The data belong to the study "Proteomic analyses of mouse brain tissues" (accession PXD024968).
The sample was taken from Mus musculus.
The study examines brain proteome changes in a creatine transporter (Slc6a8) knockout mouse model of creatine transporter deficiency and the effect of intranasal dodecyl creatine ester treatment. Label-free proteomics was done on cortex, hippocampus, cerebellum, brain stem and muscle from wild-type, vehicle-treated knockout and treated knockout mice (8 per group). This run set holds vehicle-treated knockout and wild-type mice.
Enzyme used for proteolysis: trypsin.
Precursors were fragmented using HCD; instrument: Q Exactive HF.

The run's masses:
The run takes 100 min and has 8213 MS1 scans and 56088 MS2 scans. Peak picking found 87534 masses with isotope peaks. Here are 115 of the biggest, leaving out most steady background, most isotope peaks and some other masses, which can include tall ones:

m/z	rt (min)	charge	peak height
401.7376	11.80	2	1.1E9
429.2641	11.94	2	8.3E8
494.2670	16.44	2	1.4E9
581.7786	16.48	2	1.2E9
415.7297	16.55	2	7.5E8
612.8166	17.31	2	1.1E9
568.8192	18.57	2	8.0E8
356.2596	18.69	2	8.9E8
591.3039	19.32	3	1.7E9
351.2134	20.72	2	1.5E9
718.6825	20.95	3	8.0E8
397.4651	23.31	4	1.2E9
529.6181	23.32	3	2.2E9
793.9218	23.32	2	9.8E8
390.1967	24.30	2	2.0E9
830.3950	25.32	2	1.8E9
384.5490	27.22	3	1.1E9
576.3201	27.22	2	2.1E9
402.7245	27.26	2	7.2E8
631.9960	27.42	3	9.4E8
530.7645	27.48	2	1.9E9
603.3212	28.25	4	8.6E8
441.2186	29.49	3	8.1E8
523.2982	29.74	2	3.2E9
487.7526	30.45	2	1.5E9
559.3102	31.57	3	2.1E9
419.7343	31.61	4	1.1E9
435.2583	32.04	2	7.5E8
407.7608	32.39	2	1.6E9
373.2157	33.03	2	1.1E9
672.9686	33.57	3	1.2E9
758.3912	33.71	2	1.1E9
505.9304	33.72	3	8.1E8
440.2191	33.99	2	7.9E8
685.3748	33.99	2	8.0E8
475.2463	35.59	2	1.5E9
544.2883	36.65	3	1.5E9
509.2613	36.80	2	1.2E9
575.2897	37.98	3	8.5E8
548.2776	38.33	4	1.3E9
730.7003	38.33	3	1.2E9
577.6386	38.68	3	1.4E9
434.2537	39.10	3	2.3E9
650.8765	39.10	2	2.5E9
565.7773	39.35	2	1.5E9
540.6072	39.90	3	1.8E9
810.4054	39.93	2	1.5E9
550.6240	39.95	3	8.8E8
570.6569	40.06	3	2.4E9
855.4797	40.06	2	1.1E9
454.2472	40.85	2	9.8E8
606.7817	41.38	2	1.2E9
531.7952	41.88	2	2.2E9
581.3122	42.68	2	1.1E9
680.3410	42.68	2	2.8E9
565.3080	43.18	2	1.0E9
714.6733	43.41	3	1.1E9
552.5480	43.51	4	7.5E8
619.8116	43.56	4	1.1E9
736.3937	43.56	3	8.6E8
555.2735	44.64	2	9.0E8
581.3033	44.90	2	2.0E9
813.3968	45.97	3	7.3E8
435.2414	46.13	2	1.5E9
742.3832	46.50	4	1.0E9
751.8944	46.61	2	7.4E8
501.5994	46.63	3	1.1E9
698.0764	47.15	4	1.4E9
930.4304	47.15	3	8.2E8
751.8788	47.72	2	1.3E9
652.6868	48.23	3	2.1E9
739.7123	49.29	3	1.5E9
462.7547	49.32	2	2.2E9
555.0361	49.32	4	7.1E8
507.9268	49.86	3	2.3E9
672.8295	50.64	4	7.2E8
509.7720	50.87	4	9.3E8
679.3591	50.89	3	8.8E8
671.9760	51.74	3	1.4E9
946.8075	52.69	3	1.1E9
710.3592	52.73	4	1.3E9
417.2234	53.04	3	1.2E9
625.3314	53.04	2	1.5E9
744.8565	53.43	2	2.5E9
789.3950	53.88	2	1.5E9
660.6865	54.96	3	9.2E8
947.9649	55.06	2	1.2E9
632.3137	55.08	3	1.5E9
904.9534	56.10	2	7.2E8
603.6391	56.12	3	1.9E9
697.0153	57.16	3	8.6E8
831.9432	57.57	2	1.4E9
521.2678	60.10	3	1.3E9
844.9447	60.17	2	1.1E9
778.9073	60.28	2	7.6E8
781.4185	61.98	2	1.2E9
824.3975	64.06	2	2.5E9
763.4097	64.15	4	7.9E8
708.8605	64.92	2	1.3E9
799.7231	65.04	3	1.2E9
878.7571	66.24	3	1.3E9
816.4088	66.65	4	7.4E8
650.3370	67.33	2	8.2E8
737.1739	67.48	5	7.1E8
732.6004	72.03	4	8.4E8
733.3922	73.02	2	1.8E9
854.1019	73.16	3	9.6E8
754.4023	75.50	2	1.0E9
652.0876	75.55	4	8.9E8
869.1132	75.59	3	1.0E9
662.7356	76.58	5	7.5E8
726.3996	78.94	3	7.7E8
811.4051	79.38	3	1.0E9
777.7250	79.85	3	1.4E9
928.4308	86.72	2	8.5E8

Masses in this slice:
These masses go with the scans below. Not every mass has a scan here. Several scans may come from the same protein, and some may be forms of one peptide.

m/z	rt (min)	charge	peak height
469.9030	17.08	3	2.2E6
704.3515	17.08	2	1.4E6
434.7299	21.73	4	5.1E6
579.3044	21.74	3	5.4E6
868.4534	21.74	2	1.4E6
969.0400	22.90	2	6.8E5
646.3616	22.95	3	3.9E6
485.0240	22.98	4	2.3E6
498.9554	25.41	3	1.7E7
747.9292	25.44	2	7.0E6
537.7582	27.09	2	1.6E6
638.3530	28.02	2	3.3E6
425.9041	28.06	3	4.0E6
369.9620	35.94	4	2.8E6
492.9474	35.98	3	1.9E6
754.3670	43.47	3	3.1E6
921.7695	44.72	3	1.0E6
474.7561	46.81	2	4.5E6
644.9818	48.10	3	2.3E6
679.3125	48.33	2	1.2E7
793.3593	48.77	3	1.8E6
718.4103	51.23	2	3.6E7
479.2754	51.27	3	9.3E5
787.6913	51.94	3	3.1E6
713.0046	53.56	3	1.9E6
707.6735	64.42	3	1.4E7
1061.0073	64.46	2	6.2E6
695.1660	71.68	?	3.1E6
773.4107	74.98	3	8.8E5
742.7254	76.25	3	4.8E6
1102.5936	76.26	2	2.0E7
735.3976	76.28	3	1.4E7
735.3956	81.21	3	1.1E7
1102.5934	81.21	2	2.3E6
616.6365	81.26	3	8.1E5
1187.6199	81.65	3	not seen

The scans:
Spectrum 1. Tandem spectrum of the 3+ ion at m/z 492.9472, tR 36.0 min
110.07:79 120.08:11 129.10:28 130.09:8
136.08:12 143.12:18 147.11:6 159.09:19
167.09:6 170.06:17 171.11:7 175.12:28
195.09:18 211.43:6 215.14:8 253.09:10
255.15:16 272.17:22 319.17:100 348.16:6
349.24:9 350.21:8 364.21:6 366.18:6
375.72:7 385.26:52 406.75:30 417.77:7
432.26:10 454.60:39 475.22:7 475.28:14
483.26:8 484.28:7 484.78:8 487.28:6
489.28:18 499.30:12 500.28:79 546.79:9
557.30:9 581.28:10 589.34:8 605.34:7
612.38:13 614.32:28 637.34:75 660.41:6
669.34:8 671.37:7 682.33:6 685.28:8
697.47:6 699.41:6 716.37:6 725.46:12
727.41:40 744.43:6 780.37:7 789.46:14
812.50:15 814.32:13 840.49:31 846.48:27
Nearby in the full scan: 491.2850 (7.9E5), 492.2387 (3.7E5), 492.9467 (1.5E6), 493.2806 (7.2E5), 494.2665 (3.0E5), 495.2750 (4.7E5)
Leading candidate: DKRVDLIHDLPR, 0.99
Protein: Titin (Ttn, A2ASS6)
Annotated peaks: 110.07 Imm-H; 175.12 y1; 253.09 int. HD; 255.15 y2-NH3; 272.17 y2; 319.17 y5^2+; 364.21 b6^2+; 366.18 int. IHD; 375.72 y6^2+; 385.26 y3; 432.26 y7^2+; 454.60 y11^3+; 484.28 int. RVDL; 487.28 prec-NH3^3+; 489.28 b8^2+; 499.30 b4; 500.28 y4; 546.79 b9^2+; 614.32 b5; 637.34 y5; 727.41 b6; 812.50 a7; 840.49 b7; 846.48 y7-NH3

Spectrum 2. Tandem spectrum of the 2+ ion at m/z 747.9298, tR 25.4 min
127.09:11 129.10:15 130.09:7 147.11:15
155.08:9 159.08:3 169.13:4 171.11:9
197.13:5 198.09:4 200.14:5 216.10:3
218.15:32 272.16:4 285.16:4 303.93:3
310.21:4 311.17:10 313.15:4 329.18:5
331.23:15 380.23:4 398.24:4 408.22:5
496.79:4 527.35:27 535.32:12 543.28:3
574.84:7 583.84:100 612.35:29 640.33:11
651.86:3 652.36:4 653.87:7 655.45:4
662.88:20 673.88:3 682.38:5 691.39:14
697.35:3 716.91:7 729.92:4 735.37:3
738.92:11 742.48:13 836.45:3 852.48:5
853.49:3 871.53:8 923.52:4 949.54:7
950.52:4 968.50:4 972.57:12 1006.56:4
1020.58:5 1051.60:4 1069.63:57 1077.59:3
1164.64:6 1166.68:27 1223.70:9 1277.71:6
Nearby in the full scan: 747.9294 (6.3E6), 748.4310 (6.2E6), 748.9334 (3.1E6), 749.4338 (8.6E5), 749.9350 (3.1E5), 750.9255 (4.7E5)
Leading candidate: IGTGPPTESKPVIAK, 0.99
Protein: Titin (Ttn, A2ASS6)
Annotated peaks: 127.09 int. GP-CO; 129.10 y1-H2O; 130.09 y1-NH3; 147.11 y1; 155.08 int. GP; 159.08 int. GT; 169.13 int. PV-CO; 171.11 b2; 197.13 int. PV; 198.09 int. GTG-H2O; 200.14 y2-H2O; 216.10 int. GTG; 218.15 y2; 272.16 b3; 310.21 int. PVI; 311.17 b4-H2O; 313.15 int. GTGP; 329.18 b4; 331.23 y3; 408.22 b5-H2O; 527.35 y5; 535.32 y10^2+; 543.28 int. PTESK; 574.84 y11-H2O^2+; 583.84 y11^2+; 612.35 y12^2+; 640.33 int. PPTESK; 653.87 y13-H2O^2+; 655.45 y6; 662.88 y13^2+; 682.38 y14-H2O^2+; 691.39 y14^2+; 735.37 b8-H2O; 738.92 prec-H2O^2+; 742.48 y7; 871.53 y8; 968.50 b10; 972.57 y9; 1051.60 y10-H2O; 1069.63 y10; 1164.64 b12; 1166.68 y11; 1223.70 y12; 1277.71 b13

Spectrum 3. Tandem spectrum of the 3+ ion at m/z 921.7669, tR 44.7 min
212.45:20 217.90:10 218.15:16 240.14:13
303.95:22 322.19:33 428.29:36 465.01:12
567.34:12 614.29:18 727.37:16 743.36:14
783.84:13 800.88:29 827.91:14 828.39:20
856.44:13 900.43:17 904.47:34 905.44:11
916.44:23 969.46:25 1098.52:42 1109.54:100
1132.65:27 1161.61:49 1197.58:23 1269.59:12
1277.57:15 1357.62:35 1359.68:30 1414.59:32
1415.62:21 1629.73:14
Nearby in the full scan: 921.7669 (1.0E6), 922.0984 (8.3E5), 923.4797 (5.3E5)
Leading candidate: GSIKETHYM[Oxidation]VDKC[Carbamidomethyl]VENQIYEFR via the M+1 peak, 0.85
Protein: Titin (Ttn, A2ASS6)
Annotated peaks: 240.14 b3-H2O; 322.19 y2; 614.29 y4; 727.37 y5; 743.36 y11^2+; 800.88 y12^2+; 916.44 b8; 969.46 y7; 1098.52 y8; 1197.58 y9; 1277.57 b11; 1357.62 y10

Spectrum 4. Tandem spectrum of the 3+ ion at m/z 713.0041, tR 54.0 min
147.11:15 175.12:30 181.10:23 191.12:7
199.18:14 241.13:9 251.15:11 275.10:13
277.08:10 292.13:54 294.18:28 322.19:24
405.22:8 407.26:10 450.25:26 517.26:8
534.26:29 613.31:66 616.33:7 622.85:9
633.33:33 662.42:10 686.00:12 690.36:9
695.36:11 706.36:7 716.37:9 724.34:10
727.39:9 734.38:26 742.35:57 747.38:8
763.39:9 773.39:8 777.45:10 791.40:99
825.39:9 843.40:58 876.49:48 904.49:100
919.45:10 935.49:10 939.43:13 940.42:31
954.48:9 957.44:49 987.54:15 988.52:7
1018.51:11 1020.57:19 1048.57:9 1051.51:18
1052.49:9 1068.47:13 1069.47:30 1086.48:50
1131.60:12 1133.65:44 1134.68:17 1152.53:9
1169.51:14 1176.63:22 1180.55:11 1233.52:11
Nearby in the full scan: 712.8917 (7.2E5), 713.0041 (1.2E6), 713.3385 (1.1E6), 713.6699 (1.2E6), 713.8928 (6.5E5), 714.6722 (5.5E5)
Leading candidate: TRFEVTGLM[Oxidation]ENTEYQFR, 0.99
Protein: Titin (Ttn, A2ASS6)
Annotated peaks: 175.12 y1; 241.13 b2-NH3; 277.08 int. M[Oxidation]E; 292.13 int. YQ; 322.19 y2; 450.25 y3; 517.26 b9-H2O^2+; 534.26 b4; 613.31 y4; 633.33 b5; 716.37 b6-H2O; 724.34 y5-H2O; 734.38 b6; 742.35 y5; 773.39 b7-H2O; 791.40 b7; 825.39 y6-H2O; 843.40 y6; 876.49 a8; 904.49 b8; 939.43 y7-H2O; 957.44 y7; 1051.51 b9; 1068.47 y8-H2O; 1069.47 y8-NH3; 1086.48 y8; 1169.51 y9-CH4SO; 1233.52 y9

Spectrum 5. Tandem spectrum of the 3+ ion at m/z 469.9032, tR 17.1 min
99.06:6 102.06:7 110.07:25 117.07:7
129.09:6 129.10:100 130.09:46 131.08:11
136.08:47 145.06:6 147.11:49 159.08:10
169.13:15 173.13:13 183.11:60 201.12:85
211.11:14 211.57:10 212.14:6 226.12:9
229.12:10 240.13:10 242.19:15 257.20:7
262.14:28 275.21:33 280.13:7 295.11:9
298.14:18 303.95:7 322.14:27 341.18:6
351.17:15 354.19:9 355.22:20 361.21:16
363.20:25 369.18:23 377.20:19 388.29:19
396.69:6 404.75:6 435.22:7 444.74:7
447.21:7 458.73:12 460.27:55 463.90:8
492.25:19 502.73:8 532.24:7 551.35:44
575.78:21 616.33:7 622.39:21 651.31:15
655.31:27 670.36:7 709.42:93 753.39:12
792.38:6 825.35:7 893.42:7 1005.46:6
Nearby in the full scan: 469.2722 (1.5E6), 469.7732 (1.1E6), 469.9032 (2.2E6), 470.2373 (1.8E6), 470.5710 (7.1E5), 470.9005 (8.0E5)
Leading candidate: GSIKETHYMVDK, 0.99
Protein: Titin (Ttn, A2ASS6)
Annotated peaks: 102.06 Imm-E; 110.07 Imm-H; 117.07 a2; 129.10 y1-H2O; 130.09 y1-NH3; 136.08 Imm-Y; 145.06 b2; 147.11 y1; 240.13 b3-H2O; 262.14 y2; 361.21 y3; 377.20 b7^2+; 396.69 y6^2+; 447.21 y7^2+; 458.73 b8^2+; 463.90 prec-H2O^3+; 492.25 y4; 502.73 y8-H2O^2+; 575.78 y9^2+; 616.33 b6; 655.31 y5; 753.39 b7; 792.38 y6; 893.42 y7
Likely co-fragmented peptide: EVSAYIKK (2+, m/z 469.27): 229.12 b2; 275.21 y2; 388.29 y3; 551.35 y4; 622.39 y5; 709.42 y6

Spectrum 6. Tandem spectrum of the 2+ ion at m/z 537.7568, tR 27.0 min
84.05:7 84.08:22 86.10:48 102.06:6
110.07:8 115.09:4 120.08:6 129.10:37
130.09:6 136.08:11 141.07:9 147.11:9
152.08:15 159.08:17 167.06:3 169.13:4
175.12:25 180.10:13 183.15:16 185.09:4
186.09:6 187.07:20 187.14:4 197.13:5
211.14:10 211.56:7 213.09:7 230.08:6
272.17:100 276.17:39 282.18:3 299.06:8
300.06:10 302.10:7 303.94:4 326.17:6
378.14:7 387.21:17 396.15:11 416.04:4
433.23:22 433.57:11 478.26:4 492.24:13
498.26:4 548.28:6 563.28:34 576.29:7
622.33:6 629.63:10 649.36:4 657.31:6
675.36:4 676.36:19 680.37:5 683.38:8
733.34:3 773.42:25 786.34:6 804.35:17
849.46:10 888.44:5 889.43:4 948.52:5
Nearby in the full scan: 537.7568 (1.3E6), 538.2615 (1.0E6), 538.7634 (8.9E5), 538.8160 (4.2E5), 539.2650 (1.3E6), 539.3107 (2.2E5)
Leading candidate: GEDPLATDTR, 0.99
Protein: Titin (Ttn, A2ASS6)
Annotated peaks: 84.05 Imm-E-H2O; 86.10 Imm-L/I; 102.06 Imm-E; 159.08 a2; 175.12 y1; 187.07 b2; 276.17 y2; 282.18 int. PLA; 302.10 b3; 326.17 int. DPL; 387.21 y7^2+; 492.24 y4; 563.28 y5; 676.36 y6; 773.42 y7; 888.44 y8

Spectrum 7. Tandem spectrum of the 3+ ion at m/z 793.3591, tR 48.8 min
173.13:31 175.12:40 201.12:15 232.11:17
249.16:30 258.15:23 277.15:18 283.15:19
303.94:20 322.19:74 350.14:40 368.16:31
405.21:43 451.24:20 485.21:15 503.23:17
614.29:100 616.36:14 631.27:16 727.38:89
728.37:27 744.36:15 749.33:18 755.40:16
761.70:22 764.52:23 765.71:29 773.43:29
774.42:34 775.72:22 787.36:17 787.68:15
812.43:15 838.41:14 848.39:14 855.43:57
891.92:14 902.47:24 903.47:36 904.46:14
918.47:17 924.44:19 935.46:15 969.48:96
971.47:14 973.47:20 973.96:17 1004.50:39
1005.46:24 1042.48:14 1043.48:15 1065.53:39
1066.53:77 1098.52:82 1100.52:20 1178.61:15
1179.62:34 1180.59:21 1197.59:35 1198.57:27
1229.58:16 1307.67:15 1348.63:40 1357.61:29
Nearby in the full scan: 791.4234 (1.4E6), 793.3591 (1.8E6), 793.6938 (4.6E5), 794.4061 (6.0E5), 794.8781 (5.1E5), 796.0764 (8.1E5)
Leading candidate: ETHYM[Oxidation]VDKC[Carbamidomethyl]VENQIYEFR via the M+1 peak, 0.99
Protein: Titin (Ttn, A2ASS6)
Annotated peaks: 175.12 y1; 249.16 int. IY-CO; 277.15 int. IY; 322.19 y2; 350.14 b3-H2O; 368.16 b3; 405.21 int. QIY; 503.23 int. VDKC[Carbamidomethyl]; 614.29 y4; 631.27 b10-H2O^2+; 727.38 y5; 838.41 y6-NH3; 855.43 y6; 969.48 y7; 1005.46 y15^2+; 1098.52 y8; 1197.59 y9; 1357.61 y10

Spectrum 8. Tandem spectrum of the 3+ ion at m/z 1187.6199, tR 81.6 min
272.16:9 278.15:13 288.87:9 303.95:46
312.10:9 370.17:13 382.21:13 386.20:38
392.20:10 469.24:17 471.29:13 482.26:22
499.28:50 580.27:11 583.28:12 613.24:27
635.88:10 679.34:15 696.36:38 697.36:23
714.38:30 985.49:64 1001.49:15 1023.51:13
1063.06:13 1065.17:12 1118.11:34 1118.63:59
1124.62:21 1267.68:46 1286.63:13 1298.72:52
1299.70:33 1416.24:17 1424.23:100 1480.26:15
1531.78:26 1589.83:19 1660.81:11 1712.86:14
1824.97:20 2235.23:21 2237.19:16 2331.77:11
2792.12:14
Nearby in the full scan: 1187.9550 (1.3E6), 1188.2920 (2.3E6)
Leading candidate: TAVNISQPSEPSDPVTILAENVPPRIELSVEMK, 0.90
Protein: Titin (Ttn, A2ASS6)
Annotated peaks: 272.16 b3; 278.15 y2; 386.20 b4; 471.29 a5; 482.26 b5-NH3; 499.28 b5; 613.24 int. PSEPSD; 696.36 b7-H2O; 697.36 b7-NH3; 714.38 b7; 1118.11 y20^2+; 1267.68 y23^2+; 1298.72 y11; 1424.23 y26^2+; 1531.78 y28^2+; 1824.97 y16; 2235.23 y20

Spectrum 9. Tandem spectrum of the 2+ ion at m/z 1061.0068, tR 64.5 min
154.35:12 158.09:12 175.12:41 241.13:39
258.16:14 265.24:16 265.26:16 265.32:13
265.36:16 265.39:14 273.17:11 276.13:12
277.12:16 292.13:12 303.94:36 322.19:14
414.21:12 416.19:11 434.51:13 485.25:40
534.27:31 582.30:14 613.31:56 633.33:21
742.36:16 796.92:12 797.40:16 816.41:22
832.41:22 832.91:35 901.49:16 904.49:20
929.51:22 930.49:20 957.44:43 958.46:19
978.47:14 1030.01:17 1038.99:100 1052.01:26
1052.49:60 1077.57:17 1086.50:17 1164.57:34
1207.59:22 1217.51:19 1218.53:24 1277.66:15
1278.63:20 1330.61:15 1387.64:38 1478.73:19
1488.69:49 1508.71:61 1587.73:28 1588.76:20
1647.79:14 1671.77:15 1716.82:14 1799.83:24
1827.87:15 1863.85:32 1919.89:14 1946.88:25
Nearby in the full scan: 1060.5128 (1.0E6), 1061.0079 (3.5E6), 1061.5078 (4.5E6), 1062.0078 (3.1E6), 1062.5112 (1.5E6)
Against scan 4, this peptide measures about 15.99 Da lighter. The peaks in common include scan 4's b5, b8, y1, y2, y4, y5, y7 and y8. Moved by the same mass: scan 4's y9 to 1217.51.
Leading candidate: TRFEVTGLMENTEYQFR, 0.99
Protein: Titin (Ttn, A2ASS6)
Annotated peaks: 158.09 y1-NH3; 175.12 y1; 241.13 b2-NH3; 258.16 b2; 276.13 int. QF; 277.12 int. FE; 292.13 int. YQ; 322.19 y2; 534.27 b4; 613.31 y4; 633.33 b5; 742.36 y5; 904.49 b8; 957.44 y7; 1052.01 prec-H2O^2+; 1052.49 prec-NH3^2+; 1086.50 y8; 1164.57 b10; 1217.51 y9; 1278.63 b11; 1330.61 y10; 1387.64 y11; 1488.69 y12; 1508.71 b13; 1587.73 y13; 1671.77 b14; 1716.82 y14; 1799.83 b15; 1863.85 y15; 1946.88 b16

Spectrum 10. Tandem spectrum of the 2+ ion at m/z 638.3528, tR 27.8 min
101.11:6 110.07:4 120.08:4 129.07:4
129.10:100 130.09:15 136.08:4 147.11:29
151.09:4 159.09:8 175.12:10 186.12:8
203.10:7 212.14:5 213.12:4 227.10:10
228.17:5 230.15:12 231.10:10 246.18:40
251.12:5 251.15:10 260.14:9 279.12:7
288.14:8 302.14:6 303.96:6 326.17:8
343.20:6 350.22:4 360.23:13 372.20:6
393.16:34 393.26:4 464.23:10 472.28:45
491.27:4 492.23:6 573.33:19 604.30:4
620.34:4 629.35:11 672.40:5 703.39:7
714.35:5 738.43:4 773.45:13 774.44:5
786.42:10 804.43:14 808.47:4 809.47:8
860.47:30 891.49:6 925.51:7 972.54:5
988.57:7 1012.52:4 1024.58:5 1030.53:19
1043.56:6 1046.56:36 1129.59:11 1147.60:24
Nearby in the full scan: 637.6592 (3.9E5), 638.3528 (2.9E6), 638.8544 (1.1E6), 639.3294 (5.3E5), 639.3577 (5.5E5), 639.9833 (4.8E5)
Leading candidate: KTWSTVTPEVK, 0.99
Protein: Titin (Ttn, A2ASS6)
Annotated peaks: 101.11 a1; 129.10 y1-H2O; 130.09 y1-NH3; 147.11 y1; 159.09 Imm-W; 212.14 b2-H2O; 213.12 b2-NH3; 227.10 int. PE; 228.17 y2-H2O; 230.15 b2; 246.18 y2; 260.14 int. TW-CO; 288.14 int. TW; 326.17 int. PEV; 472.28 y4; 573.33 y5; 629.35 prec-H2O^2+; 672.40 y6; 773.45 y7; 786.42 b7-H2O; 804.43 b7; 860.47 y8; 1012.52 b9-H2O; 1030.53 b9; 1046.56 y9; 1129.59 b10; 1147.60 y10

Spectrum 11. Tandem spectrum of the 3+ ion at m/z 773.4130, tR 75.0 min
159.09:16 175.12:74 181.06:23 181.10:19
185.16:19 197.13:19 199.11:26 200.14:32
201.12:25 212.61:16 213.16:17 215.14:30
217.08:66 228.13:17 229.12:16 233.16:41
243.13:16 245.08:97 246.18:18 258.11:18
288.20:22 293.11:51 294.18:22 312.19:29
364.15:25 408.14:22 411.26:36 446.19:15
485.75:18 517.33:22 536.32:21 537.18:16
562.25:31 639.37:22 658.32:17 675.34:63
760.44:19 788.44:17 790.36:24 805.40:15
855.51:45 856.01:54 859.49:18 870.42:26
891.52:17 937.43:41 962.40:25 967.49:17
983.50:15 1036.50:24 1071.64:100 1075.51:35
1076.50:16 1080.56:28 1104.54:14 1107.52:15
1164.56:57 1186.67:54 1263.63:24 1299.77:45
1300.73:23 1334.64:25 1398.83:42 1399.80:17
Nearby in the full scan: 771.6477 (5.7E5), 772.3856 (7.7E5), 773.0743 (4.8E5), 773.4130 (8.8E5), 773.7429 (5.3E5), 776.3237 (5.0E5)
Leading candidate: DEYEAPTIVLDPTIKDGLTVK via the M+1 peak, 0.99
Protein: Titin (Ttn, A2ASS6)
Annotated peaks: 217.08 a2; 245.08 b2; 246.18 y2; 294.18 int. PTI-H2O; 312.19 int. PTI; 364.15 int. YEA; 408.14 b3; 411.26 int. PTIV; 517.33 y5; 536.32 y10^2+; 537.18 b4; 639.37 int. PTIVLD; 760.44 y7; 855.51 y16^2+; 856.01 y16^2+ 13C; 1071.64 y10; 1186.67 y11; 1299.77 y12; 1398.83 y13

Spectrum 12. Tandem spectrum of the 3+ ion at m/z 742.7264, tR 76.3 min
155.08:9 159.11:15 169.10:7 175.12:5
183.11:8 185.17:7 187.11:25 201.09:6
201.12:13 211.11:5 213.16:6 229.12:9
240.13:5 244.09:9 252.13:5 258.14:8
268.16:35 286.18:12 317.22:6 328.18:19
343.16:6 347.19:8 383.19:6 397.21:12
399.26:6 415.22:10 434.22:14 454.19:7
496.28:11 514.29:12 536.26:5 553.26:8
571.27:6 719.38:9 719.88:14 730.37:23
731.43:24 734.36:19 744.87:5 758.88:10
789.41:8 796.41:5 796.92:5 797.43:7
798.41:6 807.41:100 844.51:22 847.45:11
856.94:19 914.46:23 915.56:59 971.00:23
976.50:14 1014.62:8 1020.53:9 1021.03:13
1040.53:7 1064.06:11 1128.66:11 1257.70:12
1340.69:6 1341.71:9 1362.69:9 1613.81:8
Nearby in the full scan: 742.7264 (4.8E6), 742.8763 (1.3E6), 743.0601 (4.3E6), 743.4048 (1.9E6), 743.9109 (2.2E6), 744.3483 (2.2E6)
Leading candidate: no reliable match

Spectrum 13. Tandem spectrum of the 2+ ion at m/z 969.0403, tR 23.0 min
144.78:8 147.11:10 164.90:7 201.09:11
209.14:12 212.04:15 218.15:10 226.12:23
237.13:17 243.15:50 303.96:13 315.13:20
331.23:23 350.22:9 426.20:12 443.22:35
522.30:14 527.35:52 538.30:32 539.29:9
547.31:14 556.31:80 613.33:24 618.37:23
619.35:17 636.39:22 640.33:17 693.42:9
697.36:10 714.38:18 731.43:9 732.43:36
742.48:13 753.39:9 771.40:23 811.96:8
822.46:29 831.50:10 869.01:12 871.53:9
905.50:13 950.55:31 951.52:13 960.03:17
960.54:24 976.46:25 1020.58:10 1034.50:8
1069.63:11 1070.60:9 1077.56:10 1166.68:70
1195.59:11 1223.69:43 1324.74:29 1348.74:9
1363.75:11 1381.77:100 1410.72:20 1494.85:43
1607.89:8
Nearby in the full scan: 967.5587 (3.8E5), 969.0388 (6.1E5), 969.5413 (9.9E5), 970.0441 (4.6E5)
Relative to scan 2, this peptide measures about 442.22 Da heavier. The peaks in common include that scan's y2, y3, y5, y7, y8, y10, y11 and y12. Shifted by that mass: that scan's b2 to 613.33 (b6 here), b3 to 714.38 (b7 here), b4 to 771.40 (b8 here), b10 to 1410.72 (b14 here).
Leading candidate: AENKIGTGPPTESKPVIAK, 0.99
Protein: Titin (Ttn, A2ASS6)
Annotated peaks: 147.11 y1; 201.09 b2; 218.15 y2; 243.15 int. NK; 315.13 b3; 331.23 y3; 426.20 b4-NH3; 443.22 b4; 527.35 y5; 538.30 b5-H2O; 539.29 b5-NH3; 556.31 b5; 613.33 b6; 640.33 int. PPTESK; 697.36 b7-NH3; 714.38 b7; 742.48 y7; 753.39 b8-H2O; 771.40 b8; 869.01 y17^2+; 871.53 y8; 960.03 prec-H2O^2+; 960.54 prec-NH3^2+; 1069.63 y10; 1166.68 y11; 1195.59 b12; 1223.69 y12; 1324.74 y13; 1363.75 y14-H2O; 1381.77 y14; 1410.72 b14; 1494.85 y15

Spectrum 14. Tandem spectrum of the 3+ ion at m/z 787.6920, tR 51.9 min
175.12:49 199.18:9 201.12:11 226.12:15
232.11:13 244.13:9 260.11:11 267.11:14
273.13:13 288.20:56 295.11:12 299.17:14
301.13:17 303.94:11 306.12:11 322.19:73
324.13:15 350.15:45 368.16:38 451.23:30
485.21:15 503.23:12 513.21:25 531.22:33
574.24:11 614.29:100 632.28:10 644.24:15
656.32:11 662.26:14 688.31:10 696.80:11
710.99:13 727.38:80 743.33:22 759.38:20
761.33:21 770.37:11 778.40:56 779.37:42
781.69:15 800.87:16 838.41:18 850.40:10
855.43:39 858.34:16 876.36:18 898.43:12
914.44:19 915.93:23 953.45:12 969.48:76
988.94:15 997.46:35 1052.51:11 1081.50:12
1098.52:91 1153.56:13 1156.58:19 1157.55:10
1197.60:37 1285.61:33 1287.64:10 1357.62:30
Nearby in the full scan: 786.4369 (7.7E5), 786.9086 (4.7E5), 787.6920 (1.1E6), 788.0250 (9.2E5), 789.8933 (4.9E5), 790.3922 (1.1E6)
Leading candidate: ETHYMVDKC[Carbamidomethyl]VENQIYEFR, 0.99
Protein: Titin (Ttn, A2ASS6)
Annotated peaks: 175.12 y1; 226.12 y3^2+; 232.11 int. C[Carbamidomethyl]V-CO; 244.13 int. DK; 260.11 int. C[Carbamidomethyl]V; 267.11 int. YM-CO; 273.13 int. HY-CO; 295.11 int. YM; 301.13 int. HY; 322.19 y2; 350.15 b3-H2O; 368.16 b3; 451.23 y3; 503.23 a4; 513.21 b4-H2O; 531.22 b4; 614.29 y4; 632.28 b10^2+; 644.24 b5-H2O; 662.26 b5; 696.80 b11^2+; 710.99 y16^3+; 727.38 y5; 761.33 b6; 781.69 prec-H2O^3+; 800.87 y12^2+; 838.41 y6-NH3; 850.40 y13^2+; 855.43 y6; 858.34 b7-H2O; 876.36 b7; 915.93 y14^2+; 969.48 y7; 988.94 y15-NH3^2+; 997.46 y15^2+; 1081.50 y8-NH3; 1098.52 y8; 1197.60 y9; 1357.62 y10

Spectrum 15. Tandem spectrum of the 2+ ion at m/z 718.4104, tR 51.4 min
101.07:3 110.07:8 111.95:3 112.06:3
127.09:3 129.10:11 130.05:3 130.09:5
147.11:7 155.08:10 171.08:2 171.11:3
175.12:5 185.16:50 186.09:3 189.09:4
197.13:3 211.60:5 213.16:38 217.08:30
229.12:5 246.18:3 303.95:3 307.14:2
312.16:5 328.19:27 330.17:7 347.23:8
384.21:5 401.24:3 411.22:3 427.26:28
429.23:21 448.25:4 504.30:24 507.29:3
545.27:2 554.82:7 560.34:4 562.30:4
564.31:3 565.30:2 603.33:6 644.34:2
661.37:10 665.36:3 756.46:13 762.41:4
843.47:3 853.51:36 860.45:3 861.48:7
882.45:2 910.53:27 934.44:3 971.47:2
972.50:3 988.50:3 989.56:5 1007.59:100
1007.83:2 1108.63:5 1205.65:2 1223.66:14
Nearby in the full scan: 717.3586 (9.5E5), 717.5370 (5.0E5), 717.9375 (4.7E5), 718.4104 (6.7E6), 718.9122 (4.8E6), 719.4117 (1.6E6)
Leading candidate: VLDTPGPPVNVTVK, 0.99
Protein: Titin (Ttn, A2ASS6)
Annotated peaks: 127.09 int. PG-CO; 129.10 y1-H2O; 130.09 y1-NH3; 147.11 y1; 155.08 int. PG; 185.16 a2; 189.09 int. DT-CO; 197.13 int. PV; 213.16 b2; 217.08 int. DT; 229.12 int. LD; 246.18 y2; 312.16 int. LDT-H2O; 328.19 b3; 330.17 int. LDT; 347.23 y3; 401.24 a4; 411.22 b4-H2O; 427.26 y8^2+; 429.23 b4; 448.25 int. PGPPV; 504.30 y10^2+; 507.29 int. PPVNV; 554.82 y11^2+; 560.34 y5; 562.30 int. PGPPVN; 603.33 y12-H2O^2+; 756.46 y7; 853.51 y8; 910.53 y9; 972.50 b10-H2O; 1007.59 y10; 1108.63 y11; 1205.65 y12-H2O; 1223.66 y12

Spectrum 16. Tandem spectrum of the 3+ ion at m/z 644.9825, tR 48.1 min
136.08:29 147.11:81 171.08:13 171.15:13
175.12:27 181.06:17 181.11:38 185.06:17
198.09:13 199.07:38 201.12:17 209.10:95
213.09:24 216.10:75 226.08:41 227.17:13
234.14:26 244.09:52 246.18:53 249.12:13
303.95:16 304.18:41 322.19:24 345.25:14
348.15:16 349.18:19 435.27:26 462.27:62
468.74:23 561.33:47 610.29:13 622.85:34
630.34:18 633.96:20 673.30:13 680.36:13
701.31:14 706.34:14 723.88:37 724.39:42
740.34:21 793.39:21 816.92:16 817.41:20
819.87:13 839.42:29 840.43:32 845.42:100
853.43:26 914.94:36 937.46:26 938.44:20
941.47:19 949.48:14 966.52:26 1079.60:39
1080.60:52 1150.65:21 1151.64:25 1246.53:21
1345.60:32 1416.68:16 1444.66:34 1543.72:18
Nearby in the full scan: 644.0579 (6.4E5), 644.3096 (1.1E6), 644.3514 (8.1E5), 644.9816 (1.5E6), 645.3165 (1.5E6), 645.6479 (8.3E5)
Leading candidate: NEGGESDWVRTEEVVVK, 0.99
Protein: Titin (Ttn, A2ASS6)
Annotated peaks: 147.11 y1; 216.10 a2; 226.08 b2-H2O; 244.09 b2; 246.18 y2; 345.25 y3; 622.85 y10^2+; 723.88 y12^2+; 724.39 y12^2+ 13C; 816.92 y14^2+; 817.41 y14^2+ 13C; 845.42 y15^2+
Likely co-fragmented peptide: HALIIYDDLSK (2+, m/z 644.35): 209.10 b2; 234.14 y2; 322.19 b3; 435.27 b4; 853.43 y7; 941.47 b8; 1079.60 y9

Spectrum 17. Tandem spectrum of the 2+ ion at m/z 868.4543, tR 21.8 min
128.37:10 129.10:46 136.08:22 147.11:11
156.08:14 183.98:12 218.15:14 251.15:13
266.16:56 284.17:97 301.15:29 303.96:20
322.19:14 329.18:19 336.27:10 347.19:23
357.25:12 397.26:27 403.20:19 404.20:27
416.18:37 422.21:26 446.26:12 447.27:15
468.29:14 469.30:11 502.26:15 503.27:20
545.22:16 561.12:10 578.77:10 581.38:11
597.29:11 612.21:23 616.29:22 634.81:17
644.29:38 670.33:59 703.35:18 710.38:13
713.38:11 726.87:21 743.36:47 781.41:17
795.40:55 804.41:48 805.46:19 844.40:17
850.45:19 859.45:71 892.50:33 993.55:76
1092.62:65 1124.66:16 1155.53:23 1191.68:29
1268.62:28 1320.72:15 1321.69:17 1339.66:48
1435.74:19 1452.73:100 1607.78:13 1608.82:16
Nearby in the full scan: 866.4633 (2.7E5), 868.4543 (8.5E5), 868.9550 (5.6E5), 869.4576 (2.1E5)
Leading candidate: KGDDEVVTSSHLAIHK, 0.99
Protein: Titin (Ttn, A2ASS6)
Annotated peaks: 129.10 y1-H2O; 147.11 y1; 251.15 int. HL; 266.16 y2-H2O; 284.17 y2; 301.15 b3; 322.19 int. HLA; 397.26 y3; 416.18 b4; 468.29 y4; 545.22 b5; 581.38 y5; 616.29 a6; 634.81 b12^2+; 644.29 b6; 670.33 b13^2+; 726.87 b14^2+; 743.36 b7; 795.40 b15^2+; 804.41 y15^2+; 805.46 y7; 844.40 b8; 859.45 prec-H2O^2+; 892.50 y8; 993.55 y9; 1092.62 y10; 1155.53 b11; 1191.68 y11; 1268.62 b12; 1320.72 y12; 1339.66 b13; 1435.74 y13; 1452.73 b14; 1607.78 y15

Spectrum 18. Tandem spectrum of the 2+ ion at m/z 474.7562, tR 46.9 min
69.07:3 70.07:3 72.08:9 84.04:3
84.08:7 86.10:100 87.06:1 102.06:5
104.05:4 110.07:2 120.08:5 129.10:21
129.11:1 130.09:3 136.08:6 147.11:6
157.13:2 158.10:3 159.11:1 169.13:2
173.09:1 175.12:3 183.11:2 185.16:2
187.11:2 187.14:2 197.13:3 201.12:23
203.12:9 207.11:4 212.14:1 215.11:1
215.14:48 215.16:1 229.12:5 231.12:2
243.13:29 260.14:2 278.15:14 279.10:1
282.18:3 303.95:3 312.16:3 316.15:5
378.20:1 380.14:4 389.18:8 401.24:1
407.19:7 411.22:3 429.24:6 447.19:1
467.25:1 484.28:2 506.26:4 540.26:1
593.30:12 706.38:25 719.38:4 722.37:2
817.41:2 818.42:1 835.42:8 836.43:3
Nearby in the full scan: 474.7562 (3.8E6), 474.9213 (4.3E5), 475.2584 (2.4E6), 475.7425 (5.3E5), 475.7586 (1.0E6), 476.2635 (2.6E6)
Leading candidate: IELSVEMK, 0.99
Protein: Titin (Ttn, A2ASS6)
Annotated peaks: 72.08 Imm-V; 84.04 Imm-E-H2O; 84.08 Imm-K-NH3; 86.10 Imm-L/I; 102.06 Imm-E; 104.05 Imm-M; 129.10 y1-H2O; 130.09 y1-NH3; 147.11 y1; 159.11 int. SV-CO; 183.11 int. LS-H2O; 187.11 int. SV; 201.12 int. LS; 215.14 a2; 229.12 int. VE; 243.13 b2; 260.14 y2-H2O; 278.15 y2; 316.15 int. SVE; 389.18 y3-H2O; 407.19 y3; 429.24 int. ELSV; 447.19 int. SVEM; 506.26 y4; 593.30 y5; 706.38 y6; 817.41 y7-H2O; 835.42 y7

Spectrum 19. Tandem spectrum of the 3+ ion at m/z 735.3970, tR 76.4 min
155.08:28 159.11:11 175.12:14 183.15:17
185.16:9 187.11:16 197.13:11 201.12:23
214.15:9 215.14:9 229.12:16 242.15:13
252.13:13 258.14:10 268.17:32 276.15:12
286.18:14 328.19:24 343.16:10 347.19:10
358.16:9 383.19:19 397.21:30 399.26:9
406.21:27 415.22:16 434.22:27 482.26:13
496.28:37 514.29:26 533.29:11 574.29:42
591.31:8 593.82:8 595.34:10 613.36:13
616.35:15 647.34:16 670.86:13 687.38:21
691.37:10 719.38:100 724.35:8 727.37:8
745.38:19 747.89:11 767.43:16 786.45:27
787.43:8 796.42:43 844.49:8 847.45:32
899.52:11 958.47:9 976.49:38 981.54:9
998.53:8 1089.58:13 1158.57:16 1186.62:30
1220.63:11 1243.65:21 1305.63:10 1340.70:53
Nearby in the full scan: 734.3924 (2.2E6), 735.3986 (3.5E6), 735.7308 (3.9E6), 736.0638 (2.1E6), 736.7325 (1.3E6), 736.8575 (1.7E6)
Leading candidate: VSVLDVPGPPGPIEISNVSAEK, 0.99
Protein: Titin (Ttn, A2ASS6)
Annotated peaks: 155.08 int. PG; 159.11 a2; 187.11 b2; 197.13 int. VP; 201.12 int. IS; 229.12 int. LD; 252.13 int. PGP; 258.14 y2-H2O; 268.17 b3-H2O; 276.15 y2; 286.18 b3; 328.19 int. VLD; 347.19 y3; 397.21 int. GPIE; 399.26 b4; 406.21 int. PGPPG; 415.22 int. SVLD; 434.22 y4; 496.28 b5-H2O; 514.29 b5; 533.29 y5; 591.31 int. PPGPIE; 593.82 y11^2+; 595.34 b6-H2O; 647.34 y6; 670.86 y13^2+; 719.38 y14^2+; 747.89 y15^2+; 767.43 b8; 796.42 y16^2+; 847.45 y8; 976.49 y9; 1089.58 y10; 1186.62 y11; 1243.65 y12; 1340.70 y13

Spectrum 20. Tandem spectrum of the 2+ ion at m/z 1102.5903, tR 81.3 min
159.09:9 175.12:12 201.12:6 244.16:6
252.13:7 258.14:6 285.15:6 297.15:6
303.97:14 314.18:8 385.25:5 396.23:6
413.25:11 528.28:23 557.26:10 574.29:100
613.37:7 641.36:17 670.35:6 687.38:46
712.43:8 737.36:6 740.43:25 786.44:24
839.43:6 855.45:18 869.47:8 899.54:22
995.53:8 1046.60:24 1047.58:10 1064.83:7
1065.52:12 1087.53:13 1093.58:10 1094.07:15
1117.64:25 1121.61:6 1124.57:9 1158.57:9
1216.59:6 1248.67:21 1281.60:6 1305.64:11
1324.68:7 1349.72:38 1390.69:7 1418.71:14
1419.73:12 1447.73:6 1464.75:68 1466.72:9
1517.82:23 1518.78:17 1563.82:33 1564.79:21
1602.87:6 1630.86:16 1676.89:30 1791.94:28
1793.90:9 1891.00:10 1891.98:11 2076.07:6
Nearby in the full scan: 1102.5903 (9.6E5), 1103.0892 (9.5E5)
Leading candidate: KGQVDLVDTMAFLVIPNSTR, 0.99
Protein: Titin (Ttn, A2ASS6)
Annotated peaks: 175.12 y1; 285.15 int. GQV; 297.15 b3-NH3; 314.18 b3; 385.25 a4; 396.23 b4-NH3; 413.25 b4; 528.28 b5; 557.26 y5-NH3; 574.29 y5; 613.37 a6; 641.36 b6; 670.35 y6-NH3; 687.38 y6; 712.43 a7; 740.43 b7; 786.44 y7; 855.45 b8; 899.54 y8; 1046.60 y9; 1087.53 b10; 1093.58 prec-H2O^2+; 1094.07 prec-NH3^2+; 1117.64 y10; 1158.57 b11; 1248.67 y11; 1305.64 b12; 1349.72 y12; 1418.71 b13; 1447.73 y13-NH3; 1464.75 y13; 1517.82 b14; 1563.82 y14; 1630.86 b15; 1676.89 y15; 1791.94 y16; 1891.00 y17; 2076.07 y19

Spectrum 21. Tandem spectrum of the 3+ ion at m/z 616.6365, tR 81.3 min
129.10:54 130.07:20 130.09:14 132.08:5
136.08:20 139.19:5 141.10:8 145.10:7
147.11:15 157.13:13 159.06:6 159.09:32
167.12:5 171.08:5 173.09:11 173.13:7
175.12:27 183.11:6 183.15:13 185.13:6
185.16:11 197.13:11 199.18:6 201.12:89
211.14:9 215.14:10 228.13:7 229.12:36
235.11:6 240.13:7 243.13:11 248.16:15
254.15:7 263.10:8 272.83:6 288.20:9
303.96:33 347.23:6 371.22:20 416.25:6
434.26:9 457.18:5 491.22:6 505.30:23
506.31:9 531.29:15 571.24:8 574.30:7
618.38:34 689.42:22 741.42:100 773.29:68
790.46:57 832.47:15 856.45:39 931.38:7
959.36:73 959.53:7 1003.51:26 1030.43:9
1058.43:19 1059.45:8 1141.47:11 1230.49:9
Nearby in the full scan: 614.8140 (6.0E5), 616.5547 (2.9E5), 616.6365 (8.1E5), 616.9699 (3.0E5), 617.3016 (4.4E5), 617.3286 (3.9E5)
Leading candidate: C[Pyro-carbamidomethyl]DVSRGDWVTALASVTK, 0.65
Protein: Titin (Ttn, A2ASS6), if the peptide is right
Annotated peaks: 129.10 y1-H2O; 130.09 y1-NH3; 147.11 y1; 159.09 Imm-W; 248.16 y2; 347.23 y3; 416.25 y4-H2O; 434.26 y4; 505.30 y5; 571.24 b10-H2O^2+; 618.38 y6; 689.42 y7; 773.29 b7; 790.46 y8; 931.38 a8; 959.36 b8; 1058.43 b9; 1141.47 b10-H2O

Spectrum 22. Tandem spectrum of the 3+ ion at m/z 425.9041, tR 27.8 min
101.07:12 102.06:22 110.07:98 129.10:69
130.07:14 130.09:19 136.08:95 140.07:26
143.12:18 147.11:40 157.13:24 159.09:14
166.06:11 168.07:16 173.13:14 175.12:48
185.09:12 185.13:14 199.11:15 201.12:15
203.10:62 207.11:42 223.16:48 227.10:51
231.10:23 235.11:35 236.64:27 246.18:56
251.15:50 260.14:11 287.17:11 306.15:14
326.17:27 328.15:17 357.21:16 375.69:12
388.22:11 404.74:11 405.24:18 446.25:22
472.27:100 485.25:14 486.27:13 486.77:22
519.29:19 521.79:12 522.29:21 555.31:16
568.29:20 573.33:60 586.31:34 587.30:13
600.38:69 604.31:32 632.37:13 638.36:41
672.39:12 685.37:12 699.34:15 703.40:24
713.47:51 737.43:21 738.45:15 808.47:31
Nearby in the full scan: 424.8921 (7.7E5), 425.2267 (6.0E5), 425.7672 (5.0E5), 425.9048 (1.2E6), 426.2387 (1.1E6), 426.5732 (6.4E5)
The same neutral mass as scan 10, at another charge and at about the same time. The peaks in common include scan 10's y1, y2, y4, y5 and y6.
Leading candidate: KTWSTVTPEVK, 0.99
Protein: Titin (Ttn, A2ASS6)
Annotated peaks: 102.06 Imm-E; 129.10 y1-H2O; 130.09 y1-NH3; 147.11 y1; 159.09 Imm-W; 236.64 y4^2+; 246.18 y2; 287.17 y5^2+; 326.17 int. PEV; 328.15 int. TPE; 357.21 y3-H2O; 472.27 y4; 485.25 b4-H2O; 555.31 y5-H2O; 573.33 y5; 604.31 b5; 672.39 y6; 685.37 b6-H2O

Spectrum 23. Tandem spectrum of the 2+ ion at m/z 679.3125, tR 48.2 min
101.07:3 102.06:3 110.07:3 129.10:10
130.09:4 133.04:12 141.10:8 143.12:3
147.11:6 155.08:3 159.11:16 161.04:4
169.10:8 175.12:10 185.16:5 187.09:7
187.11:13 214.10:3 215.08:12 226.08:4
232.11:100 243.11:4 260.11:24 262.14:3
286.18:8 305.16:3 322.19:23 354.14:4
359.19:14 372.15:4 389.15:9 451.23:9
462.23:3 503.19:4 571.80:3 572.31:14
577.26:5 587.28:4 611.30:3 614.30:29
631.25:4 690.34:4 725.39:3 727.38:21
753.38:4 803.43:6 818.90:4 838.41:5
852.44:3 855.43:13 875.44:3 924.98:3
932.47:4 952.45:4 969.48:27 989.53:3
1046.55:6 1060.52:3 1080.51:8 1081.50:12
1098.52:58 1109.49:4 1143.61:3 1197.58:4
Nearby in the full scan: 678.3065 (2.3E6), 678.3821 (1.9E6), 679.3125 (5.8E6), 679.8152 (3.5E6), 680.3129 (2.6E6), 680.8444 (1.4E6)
Against scan 14, this peptide measures about 1003.44 Da lighter. The peaks in common include that scan's y2, y3, y4, y5, y6, y7, y8 and y9.
Leading candidate: C[Carbamidomethyl]VENQIYEFR, 0.99
Protein: Titin (Ttn, A2ASS6)
Annotated peaks: 101.07 Imm-Q; 102.06 Imm-E; 133.04 a1; 175.12 y1; 232.11 a2; 243.11 int. NQ; 260.11 b2; 305.16 y2-NH3; 322.19 y2; 354.14 int. ENQ-H2O; 372.15 int. ENQ; 389.15 b3; 451.23 y3; 503.19 b4; 614.30 y4; 631.25 b5; 727.38 y5; 838.41 y6-NH3; 855.43 y6; 952.45 y7-NH3; 969.48 y7; 1080.51 y8-H2O; 1081.50 y8-NH3; 1098.52 y8; 1197.58 y9

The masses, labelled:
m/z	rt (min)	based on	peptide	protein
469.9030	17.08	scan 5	GSIKETHYMVDK	Ttn
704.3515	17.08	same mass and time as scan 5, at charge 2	GSIKETHYMVDK	Ttn
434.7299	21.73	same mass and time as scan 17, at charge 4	KGDDEVVTSSHLAIHK	Ttn
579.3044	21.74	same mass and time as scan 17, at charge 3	KGDDEVVTSSHLAIHK	Ttn
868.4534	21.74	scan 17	KGDDEVVTSSHLAIHK	Ttn
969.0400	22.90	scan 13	AENKIGTGPPTESKPVIAK	Ttn
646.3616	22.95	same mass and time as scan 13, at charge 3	AENKIGTGPPTESKPVIAK	Ttn
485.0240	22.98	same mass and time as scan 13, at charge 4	AENKIGTGPPTESKPVIAK	Ttn
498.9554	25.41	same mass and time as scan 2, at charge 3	IGTGPPTESKPVIAK	Ttn
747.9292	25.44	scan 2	IGTGPPTESKPVIAK	Ttn
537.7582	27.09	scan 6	GEDPLATDTR	Ttn
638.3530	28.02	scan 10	KTWSTVTPEVK	Ttn
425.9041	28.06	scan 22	KTWSTVTPEVK	Ttn
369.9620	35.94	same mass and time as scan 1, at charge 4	DKRVDLIHDLPR	Ttn
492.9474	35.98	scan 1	DKRVDLIHDLPR	Ttn
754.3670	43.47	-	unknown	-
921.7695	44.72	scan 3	GSIKETHYM[Oxidation]VDKC[Carbamidomethyl]VENQIYEFR via the M+1 peak	Ttn
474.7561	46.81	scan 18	IELSVEMK	Ttn
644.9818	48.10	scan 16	NEGGESDWVRTEEVVVK	Ttn
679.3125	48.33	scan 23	C[Carbamidomethyl]VENQIYEFR	Ttn
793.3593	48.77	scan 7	ETHYM[Oxidation]VDKC[Carbamidomethyl]VENQIYEFR via the M+1 peak	Ttn
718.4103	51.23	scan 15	VLDTPGPPVNVTVK	Ttn
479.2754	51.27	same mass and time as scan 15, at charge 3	VLDTPGPPVNVTVK	Ttn
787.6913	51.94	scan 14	ETHYMVDKC[Carbamidomethyl]VENQIYEFR	Ttn
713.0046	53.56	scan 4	TRFEVTGLM[Oxidation]ENTEYQFR	Ttn
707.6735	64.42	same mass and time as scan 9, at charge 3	TRFEVTGLMENTEYQFR	Ttn
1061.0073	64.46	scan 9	TRFEVTGLMENTEYQFR	Ttn
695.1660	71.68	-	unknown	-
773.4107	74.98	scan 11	DEYEAPTIVLDPTIKDGLTVK via the M+1 peak	Ttn
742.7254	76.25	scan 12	unknown	-
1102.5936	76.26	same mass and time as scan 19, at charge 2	VSVLDVPGPPGPIEISNVSAEK	Ttn
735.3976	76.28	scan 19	VSVLDVPGPPGPIEISNVSAEK	Ttn
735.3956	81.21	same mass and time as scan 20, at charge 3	KGQVDLVDTMAFLVIPNSTR	Ttn
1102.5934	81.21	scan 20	KGQVDLVDTMAFLVIPNSTR	Ttn
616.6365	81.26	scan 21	C[Pyro-carbamidomethyl]DVSRGDWVTALASVTK (uncertain)	Ttn, if the peptide is right
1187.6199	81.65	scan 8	TAVNISQPSEPSDPVTILAENVPPRIELSVEMK	Ttn

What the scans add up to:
- Scans 1, 2, 3, 4, 5, 6, 7, 8, 9, 10, 11, 13, 14, 15, 16, 17, 18, 19, 20, 22 and 23: 18 peptides of Titin (Ttn, A2ASS6). These scans cover residues 19741-19752, 19942-19963, 19968-19984, 20161-20179, 20440-20459, 20532-20542, 20723-20738, 21059-21091, 21436-21452, 21572-21585, 21808-21817, 22160-22180 and 22256-22277 of its 35213 residues. Scan 21 may belong here too.